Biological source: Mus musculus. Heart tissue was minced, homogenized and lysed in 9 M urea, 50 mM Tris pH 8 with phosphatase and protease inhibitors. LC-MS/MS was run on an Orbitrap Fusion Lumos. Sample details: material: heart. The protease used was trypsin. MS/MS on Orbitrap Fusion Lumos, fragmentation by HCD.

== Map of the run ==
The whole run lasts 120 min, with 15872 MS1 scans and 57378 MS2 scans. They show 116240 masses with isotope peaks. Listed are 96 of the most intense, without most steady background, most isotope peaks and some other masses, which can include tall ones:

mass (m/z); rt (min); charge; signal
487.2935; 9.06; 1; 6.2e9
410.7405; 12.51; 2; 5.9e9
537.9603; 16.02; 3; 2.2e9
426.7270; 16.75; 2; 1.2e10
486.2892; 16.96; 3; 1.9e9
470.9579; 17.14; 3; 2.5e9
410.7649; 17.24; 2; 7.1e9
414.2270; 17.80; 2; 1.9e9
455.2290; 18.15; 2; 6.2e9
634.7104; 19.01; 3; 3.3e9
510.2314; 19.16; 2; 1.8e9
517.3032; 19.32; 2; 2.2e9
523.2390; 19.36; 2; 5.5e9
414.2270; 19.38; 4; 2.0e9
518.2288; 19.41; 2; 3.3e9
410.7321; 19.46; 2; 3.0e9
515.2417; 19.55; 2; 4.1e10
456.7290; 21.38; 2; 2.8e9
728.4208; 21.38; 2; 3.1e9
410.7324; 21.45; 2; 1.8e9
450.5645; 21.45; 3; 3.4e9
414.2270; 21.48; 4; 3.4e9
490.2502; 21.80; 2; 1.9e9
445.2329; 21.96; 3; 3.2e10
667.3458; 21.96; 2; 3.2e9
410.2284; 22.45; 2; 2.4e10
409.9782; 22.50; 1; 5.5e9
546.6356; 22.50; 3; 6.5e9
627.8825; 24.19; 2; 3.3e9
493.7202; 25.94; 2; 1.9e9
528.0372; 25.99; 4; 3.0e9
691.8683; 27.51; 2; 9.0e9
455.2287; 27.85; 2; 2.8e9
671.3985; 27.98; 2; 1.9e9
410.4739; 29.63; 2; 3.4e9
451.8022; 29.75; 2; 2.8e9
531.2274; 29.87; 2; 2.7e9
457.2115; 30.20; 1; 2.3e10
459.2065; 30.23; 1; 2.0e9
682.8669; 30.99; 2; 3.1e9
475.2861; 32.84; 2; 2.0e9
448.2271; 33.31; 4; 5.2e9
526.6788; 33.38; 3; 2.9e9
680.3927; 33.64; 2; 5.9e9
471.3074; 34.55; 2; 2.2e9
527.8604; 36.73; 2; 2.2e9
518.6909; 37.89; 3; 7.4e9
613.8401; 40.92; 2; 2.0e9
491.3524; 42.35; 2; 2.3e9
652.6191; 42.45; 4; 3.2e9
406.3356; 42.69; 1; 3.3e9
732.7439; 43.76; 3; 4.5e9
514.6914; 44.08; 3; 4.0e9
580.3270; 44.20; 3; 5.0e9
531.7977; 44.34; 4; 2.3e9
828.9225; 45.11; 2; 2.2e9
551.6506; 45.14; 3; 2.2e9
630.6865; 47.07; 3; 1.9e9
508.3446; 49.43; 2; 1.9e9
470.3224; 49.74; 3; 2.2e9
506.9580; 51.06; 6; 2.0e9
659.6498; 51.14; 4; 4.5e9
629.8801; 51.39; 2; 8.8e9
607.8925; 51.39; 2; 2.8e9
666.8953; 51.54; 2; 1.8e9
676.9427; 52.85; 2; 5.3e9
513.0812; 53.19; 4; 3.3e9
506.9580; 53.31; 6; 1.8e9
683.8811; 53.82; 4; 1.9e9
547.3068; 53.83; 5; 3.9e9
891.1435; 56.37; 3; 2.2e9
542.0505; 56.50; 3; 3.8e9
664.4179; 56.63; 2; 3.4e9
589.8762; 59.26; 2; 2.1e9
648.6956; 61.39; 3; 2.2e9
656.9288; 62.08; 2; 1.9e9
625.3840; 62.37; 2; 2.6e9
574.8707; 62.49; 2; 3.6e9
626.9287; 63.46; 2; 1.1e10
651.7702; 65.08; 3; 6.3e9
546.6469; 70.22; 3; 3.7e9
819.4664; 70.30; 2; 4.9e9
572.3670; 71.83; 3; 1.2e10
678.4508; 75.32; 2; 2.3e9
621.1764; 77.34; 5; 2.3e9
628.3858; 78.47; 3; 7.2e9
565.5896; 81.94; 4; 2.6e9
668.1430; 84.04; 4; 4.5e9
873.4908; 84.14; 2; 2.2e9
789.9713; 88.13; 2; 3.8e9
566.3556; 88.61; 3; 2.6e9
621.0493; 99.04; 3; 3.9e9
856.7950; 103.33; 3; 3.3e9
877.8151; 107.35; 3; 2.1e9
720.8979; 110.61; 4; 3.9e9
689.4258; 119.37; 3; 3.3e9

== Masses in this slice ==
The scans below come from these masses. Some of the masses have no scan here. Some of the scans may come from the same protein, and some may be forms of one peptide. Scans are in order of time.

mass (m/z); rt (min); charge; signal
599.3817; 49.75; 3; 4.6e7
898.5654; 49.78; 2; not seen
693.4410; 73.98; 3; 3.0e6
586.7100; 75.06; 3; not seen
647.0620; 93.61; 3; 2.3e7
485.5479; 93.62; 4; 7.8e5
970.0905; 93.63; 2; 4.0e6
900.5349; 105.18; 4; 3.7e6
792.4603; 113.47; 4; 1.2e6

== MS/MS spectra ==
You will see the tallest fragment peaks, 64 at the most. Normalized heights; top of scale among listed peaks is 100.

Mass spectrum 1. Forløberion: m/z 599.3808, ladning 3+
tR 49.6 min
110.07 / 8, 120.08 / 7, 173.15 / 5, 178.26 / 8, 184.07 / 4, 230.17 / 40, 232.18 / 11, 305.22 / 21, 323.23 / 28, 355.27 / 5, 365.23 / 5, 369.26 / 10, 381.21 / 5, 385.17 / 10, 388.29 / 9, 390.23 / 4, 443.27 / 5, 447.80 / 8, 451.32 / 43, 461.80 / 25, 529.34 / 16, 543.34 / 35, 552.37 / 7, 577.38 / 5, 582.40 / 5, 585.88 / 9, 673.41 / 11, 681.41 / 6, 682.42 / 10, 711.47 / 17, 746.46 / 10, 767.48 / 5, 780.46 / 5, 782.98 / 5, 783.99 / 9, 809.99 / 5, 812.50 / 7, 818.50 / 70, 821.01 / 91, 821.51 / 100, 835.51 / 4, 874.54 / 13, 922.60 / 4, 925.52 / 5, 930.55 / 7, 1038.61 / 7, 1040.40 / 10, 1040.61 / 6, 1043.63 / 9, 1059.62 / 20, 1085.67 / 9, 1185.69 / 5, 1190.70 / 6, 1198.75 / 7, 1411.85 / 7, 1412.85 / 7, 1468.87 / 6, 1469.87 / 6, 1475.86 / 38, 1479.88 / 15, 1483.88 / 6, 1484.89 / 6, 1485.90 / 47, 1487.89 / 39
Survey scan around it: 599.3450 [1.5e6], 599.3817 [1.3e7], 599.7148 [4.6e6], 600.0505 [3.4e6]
Peptide call: [TMTpro]-K[TMTpro]GQYIFK[TMTpro]
Posterior probability: 0.99
Protein: Glutathione S-transferase kappa 1 (Gstk1, Q9DCM2)
Interpreted peaks: Imm-F 120.08; cleaved tag 305.22; b1²⁺ 369.26; y1 451.32; b3²⁺ 461.80; b4²⁺ 543.34; b6²⁺ 673.41; y3 711.47; y4 874.54; b3 922.60; y6 1059.62; b4 1085.67; b5 1198.75

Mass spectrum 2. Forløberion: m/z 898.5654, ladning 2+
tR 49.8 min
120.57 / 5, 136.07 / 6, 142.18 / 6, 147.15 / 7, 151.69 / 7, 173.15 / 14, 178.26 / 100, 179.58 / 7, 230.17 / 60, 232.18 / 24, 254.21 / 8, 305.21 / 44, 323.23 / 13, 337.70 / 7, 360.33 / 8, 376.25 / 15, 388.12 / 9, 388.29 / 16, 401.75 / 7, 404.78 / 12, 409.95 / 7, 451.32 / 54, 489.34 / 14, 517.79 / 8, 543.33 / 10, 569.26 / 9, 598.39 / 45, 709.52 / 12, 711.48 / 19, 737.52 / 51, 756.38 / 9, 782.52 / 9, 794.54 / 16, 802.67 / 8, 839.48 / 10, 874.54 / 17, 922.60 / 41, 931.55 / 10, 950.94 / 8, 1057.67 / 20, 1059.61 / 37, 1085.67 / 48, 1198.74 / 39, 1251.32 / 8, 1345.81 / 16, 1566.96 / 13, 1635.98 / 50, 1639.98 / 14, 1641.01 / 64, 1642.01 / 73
The same neutral mass as scan 1, in a different charge state and at about the same time. Recurring here: that scan's b3, b4, b4²⁺, b5, y1, y3, y4 and y6.
Peptide call: [TMTpro]-K[TMTpro]GQYIFK[TMTpro]
Posterior probability: 0.99
Protein: Glutathione S-transferase kappa 1 (Gstk1, Q9DCM2)
Interpreted peaks: Imm-Y 136.07; cleaved tag 305.21; y1 451.32; b4²⁺ 543.33; y2 598.39; a1 709.52; y3 711.48; b1 737.52; b2 794.54; y4 874.54; b3 922.60; a4 1057.67; y6 1059.61; b4 1085.67; b5 1198.74; b6 1345.81

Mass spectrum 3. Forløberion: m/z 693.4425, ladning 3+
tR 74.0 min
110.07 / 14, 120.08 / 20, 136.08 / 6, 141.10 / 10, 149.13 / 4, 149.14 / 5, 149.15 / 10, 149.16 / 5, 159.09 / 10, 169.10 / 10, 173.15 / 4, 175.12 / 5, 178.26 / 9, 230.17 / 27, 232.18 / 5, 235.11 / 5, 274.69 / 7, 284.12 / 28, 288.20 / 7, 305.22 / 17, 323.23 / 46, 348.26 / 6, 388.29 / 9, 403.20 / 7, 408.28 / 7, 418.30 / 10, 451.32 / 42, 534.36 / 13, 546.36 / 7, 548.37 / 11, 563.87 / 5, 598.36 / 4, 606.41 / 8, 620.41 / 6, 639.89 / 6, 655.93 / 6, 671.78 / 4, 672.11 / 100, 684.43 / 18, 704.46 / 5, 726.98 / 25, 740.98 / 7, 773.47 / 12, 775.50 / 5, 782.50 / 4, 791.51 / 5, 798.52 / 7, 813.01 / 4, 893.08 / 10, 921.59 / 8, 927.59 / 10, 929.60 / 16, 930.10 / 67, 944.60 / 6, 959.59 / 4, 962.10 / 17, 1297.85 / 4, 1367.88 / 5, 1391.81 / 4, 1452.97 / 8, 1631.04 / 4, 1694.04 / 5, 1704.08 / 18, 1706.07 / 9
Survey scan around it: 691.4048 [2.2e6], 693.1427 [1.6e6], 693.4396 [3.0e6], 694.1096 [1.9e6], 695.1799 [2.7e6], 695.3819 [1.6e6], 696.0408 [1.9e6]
Peptide call: [TMTpro]-LQLRPTLIAGIM[Oxidation]K[TMTpro]
Posterior probability: 0.99
Protein: Glutathione S-transferase kappa 1 (Gstk1, Q9DCM2)
Interpreted peaks: cleaved tag 305.22; b4²⁺ 408.28; b1 418.30; y1 451.32; y2-CH4SO 534.36; b2 546.36; b7²⁺ 563.87; y2 598.36; b8²⁺ 620.41; b9²⁺ 655.93; parent-CH4SO³⁺ 672.11; b10²⁺ 684.43; y4-CH4SO 704.46; b11²⁺ 740.98; y5-CH4SO 775.50; b4-NH3 798.52; b10 1367.88

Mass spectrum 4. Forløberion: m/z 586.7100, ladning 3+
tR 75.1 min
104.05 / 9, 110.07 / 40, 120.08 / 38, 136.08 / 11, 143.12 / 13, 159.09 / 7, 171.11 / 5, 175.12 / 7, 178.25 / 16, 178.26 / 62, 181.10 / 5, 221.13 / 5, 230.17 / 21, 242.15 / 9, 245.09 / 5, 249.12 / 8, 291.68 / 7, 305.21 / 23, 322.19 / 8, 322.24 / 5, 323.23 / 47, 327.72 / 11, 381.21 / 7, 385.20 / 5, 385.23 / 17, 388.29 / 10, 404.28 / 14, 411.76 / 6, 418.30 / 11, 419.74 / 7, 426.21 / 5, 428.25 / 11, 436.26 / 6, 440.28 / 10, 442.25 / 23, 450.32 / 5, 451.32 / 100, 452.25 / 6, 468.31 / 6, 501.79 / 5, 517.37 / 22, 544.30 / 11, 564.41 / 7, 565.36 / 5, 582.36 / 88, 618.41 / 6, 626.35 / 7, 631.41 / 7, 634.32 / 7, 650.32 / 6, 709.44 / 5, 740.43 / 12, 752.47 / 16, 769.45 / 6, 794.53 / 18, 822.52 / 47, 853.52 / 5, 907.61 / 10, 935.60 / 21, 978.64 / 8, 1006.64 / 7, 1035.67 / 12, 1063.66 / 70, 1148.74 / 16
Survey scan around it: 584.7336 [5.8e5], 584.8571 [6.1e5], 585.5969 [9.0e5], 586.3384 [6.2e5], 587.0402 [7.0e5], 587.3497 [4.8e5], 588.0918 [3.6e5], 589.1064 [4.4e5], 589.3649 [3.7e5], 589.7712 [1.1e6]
Peptide call: LQLRPTLIAGIMK[TMTpro]
Posterior probability: 0.90
Protein: Glutathione S-transferase kappa 1 (Gstk1, Q9DCM2)
Interpreted peaks: Imm-M 104.05; b2 242.15; y2²⁺ 291.68; cleaved tag 305.21; b7²⁺ 411.76; y1 451.32; b8²⁺ 468.31; y2 582.36; b6 709.44; y4 752.47; a7 794.53; b7 822.52; a8 907.61; b8 935.60; a9 978.64; b9 1006.64; a10 1035.67; b10 1063.66

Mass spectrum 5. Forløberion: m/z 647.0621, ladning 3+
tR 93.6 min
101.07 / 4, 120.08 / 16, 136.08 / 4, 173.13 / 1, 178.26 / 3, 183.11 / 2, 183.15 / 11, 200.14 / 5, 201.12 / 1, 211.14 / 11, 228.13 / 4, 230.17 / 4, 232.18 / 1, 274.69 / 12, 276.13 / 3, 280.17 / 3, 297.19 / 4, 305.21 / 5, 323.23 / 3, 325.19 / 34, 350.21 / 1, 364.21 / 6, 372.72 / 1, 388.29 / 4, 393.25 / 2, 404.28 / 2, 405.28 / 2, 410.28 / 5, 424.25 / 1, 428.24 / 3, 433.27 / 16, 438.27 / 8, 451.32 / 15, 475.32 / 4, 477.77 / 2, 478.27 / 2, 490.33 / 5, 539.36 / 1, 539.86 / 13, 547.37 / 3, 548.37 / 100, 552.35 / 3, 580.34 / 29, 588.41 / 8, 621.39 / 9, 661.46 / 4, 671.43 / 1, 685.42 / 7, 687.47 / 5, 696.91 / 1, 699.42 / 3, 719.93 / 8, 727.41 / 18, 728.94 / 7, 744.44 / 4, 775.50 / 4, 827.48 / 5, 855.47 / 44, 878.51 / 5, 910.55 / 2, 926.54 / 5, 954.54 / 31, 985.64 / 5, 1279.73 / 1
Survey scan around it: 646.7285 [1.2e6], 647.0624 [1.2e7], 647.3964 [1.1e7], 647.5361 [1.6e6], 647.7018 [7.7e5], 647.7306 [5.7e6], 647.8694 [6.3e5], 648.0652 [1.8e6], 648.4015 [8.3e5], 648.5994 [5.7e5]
Peptide call: [TMTpro]-QFFQVPLNIPK[TMTpro]
Posterior probability: 0.99
Protein: Glutathione S-transferase kappa 1 (Gstk1, Q9DCM2)
Interpreted peaks: Imm-Q 101.07; Imm-F 120.08; PL-CO internal 183.15; QV-CO internal 200.14; PL internal 211.14; QV internal 228.13; y2²⁺ 274.69; FQ internal 276.13; cleaved tag 305.21; QVP internal 325.19; a1 405.28; VPLN internal 424.25; b1 433.27; QVPL internal 438.27; y1 451.32; y2 548.37; a2 552.35; b2 580.34; y3 661.46; a3 699.42; b3 727.41; y4 775.50; a4 827.48; b4 855.47; a5 926.54; b5 954.54; y6 985.64

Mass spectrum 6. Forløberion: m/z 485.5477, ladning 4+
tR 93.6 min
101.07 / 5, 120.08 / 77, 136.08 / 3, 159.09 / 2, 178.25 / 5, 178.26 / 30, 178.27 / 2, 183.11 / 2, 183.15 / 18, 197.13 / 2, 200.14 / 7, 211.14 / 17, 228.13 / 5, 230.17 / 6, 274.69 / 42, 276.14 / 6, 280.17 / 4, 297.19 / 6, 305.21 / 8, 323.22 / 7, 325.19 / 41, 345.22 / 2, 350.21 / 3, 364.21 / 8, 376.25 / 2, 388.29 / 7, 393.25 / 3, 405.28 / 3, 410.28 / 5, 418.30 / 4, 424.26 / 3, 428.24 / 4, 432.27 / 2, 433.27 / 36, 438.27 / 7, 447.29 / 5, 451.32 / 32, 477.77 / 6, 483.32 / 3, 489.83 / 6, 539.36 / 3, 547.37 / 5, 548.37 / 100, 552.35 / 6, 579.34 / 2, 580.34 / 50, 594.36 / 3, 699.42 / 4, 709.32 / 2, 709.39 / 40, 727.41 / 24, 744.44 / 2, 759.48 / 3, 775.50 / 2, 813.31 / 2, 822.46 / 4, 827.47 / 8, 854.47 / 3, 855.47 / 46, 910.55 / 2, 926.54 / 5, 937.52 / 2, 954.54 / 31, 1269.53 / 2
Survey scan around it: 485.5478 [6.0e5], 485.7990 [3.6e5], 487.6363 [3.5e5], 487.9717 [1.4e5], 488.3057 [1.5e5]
The same neutral mass as scan 5, in a different charge state and at about the same time. Shared peaks include scan 5's b2, b3, b4, b5, y1, y2, y2²⁺ and y4.
Peptide call: [TMTpro]-QFFQVPLNIPK[TMTpro]
Posterior probability: 0.99
Protein: Glutathione S-transferase kappa 1 (Gstk1, Q9DCM2)
Interpreted peaks: Imm-Q 101.07; Imm-F 120.08; PL-CO internal 183.15; VP internal 197.13; QV-CO internal 200.14; PL internal 211.14; QV internal 228.13; y2²⁺ 274.69; FQ internal 276.14; cleaved tag 305.21; QVP internal 325.19; a1 405.28; VPLN internal 424.26; b1 433.27; QVPL internal 438.27; y1 451.32; y2 548.37; a2 552.35; b2 580.34; a3 699.42; b3 727.41; y4 775.50; a4 827.47; b4 855.47; a5 926.54; b5-NH3 937.52; b5 954.54

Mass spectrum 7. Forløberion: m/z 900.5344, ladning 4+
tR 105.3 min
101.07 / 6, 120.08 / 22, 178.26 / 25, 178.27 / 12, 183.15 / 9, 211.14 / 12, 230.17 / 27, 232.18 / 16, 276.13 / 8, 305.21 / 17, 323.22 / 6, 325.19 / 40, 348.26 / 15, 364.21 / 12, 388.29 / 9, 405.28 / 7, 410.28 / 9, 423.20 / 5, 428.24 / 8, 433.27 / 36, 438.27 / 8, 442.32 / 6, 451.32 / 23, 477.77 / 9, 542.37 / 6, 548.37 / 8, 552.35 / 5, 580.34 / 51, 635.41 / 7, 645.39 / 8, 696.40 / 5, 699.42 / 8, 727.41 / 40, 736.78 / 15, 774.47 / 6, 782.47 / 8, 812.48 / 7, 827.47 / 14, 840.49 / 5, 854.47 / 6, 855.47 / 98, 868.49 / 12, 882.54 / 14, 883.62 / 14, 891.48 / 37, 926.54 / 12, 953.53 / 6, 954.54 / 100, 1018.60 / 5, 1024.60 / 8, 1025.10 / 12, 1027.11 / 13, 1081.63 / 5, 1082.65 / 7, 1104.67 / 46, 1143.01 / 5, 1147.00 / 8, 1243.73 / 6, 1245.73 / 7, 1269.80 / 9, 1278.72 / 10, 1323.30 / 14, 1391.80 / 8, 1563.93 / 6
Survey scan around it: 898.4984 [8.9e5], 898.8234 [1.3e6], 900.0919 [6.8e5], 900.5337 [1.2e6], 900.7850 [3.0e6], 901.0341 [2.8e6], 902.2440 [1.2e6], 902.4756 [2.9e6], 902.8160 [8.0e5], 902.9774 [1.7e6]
Relative to scan 5, this peptide measures about 1659.94 Da heavier. Shared peaks include scan 5's b1, b2, b3, b4, b5 and y1. Shifted by that mass, divided by the ion's charge: scan 5's y2²⁺ to 1104.67 (y11²⁺ here).
Peptide call: [TMTpro]-QFFQVPLNIPK[TMTpro]DFFGETVK[TMTpro]K[TMTpro]
Posterior probability: 0.99
Protein: Glutathione S-transferase kappa 1 (Gstk1, Q9DCM2)
Interpreted peaks: Imm-Q 101.07; Imm-F 120.08; PL-CO internal 183.15; PL internal 211.14; FQ internal 276.13; cleaved tag 305.21; QVP internal 325.19; a1 405.28; FFQ internal 423.20; b1 433.27; QVPL internal 438.27; y2²⁺ 442.32; y1 451.32; y4²⁺ 542.37; a2 552.35; b2 580.34; y6²⁺ 635.41; PK[TMTpro]D internal 645.39; a3 699.42; b3 727.41; y11³⁺ 736.78; y12³⁺ 774.47; y8²⁺ 782.47; y13³⁺ 812.48; a4 827.47; b4 855.47; y15³⁺ 882.54; y2 883.62; a5 926.54; b5 954.54; b12²⁺ 1018.60; y11²⁺ 1104.67; y6 1269.80; b8 1278.72; y15²⁺ 1323.30; b9 1391.80

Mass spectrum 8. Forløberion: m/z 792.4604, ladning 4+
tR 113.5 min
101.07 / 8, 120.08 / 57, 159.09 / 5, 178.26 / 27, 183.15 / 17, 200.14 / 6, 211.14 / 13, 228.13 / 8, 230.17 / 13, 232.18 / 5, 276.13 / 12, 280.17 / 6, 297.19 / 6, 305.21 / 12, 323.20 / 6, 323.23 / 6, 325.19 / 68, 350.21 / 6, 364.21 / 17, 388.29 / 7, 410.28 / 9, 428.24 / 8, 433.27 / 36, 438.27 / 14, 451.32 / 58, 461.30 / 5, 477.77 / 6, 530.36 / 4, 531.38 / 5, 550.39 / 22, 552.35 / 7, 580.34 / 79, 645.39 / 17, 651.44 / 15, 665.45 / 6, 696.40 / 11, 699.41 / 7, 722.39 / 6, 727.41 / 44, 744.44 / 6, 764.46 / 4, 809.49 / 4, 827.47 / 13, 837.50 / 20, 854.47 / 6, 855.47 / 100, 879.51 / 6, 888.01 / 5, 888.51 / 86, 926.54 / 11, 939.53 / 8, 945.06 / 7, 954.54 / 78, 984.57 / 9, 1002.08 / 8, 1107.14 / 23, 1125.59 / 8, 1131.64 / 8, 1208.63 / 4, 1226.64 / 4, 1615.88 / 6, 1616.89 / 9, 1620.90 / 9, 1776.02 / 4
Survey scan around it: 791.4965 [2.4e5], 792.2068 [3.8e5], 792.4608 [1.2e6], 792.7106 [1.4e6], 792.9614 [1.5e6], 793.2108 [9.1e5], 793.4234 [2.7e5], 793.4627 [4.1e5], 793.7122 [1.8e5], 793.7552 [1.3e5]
Relative to scan 7, the neutral mass is about 432.30 Da lighter. The peaks in common include that scan's b1, b2, b3, b4, b5 and y1. Shifted by that mass, divided by the ion's charge: scan 7's y6 to 837.50 (y5 here), y11²⁺ to 888.51 (y10²⁺ here), y15²⁺ to 1107.14 (y14²⁺ here).
Peptide call: [TMTpro]-QFFQVPLNIPK[TMTpro]DFFGETVK[TMTpro]
Posterior probability: 0.99
Protein: Glutathione S-transferase kappa 1 (Gstk1, Q9DCM2)
Interpreted peaks: Imm-Q 101.07; Imm-F 120.08; PL-CO internal 183.15; QV-CO internal 200.14; PL internal 211.14; QV internal 228.13; FQ internal 276.13; cleaved tag 305.21; QVP internal 325.19; b1 433.27; QVPL internal 438.27; y1 451.32; PK[TMTpro] internal 530.36; y2 550.39; a2 552.35; b2 580.34; PK[TMTpro]D internal 645.39; y3 651.44; a3 699.41; b3 727.41; a4 827.47; y5 837.50; b4 855.47; y10-H2O²⁺ 879.51; y10²⁺ 888.51; a5 926.54; PK[TMTpro]DFF internal 939.53; y11²⁺ 945.06; b5 954.54; y6 984.57; y12²⁺ 1002.08; y14²⁺ 1107.14; y7 1131.64; y10 1776.02

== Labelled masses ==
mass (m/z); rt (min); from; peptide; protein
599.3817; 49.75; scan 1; [TMTpro]-K[TMTpro]GQYIFK[TMTpro]; Gstk1
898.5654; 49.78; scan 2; [TMTpro]-K[TMTpro]GQYIFK[TMTpro]; Gstk1
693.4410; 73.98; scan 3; [TMTpro]-LQLRPTLIAGIM[Oxidation]K[TMTpro]; Gstk1
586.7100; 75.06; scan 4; LQLRPTLIAGIMK[TMTpro]; Gstk1
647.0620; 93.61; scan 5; [TMTpro]-QFFQVPLNIPK[TMTpro]; Gstk1
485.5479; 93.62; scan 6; [TMTpro]-QFFQVPLNIPK[TMTpro]; Gstk1
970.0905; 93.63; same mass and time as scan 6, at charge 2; [TMTpro]-QFFQVPLNIPK[TMTpro]; Gstk1
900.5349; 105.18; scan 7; [TMTpro]-QFFQVPLNIPK[TMTpro]DFFGETVK[TMTpro]K[TMTpro]; Gstk1
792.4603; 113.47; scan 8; [TMTpro]-QFFQVPLNIPK[TMTpro]DFFGETVK[TMTpro]; Gstk1

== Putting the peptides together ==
- Scans 1, 2, 3, 4, 5, 6, 7 and 8: 5 peptides of Glutathione S-transferase kappa 1 (Gstk1, Q9DCM2). These scans cover residues 37-49, 62-68 and 75-94 of its 226 residues.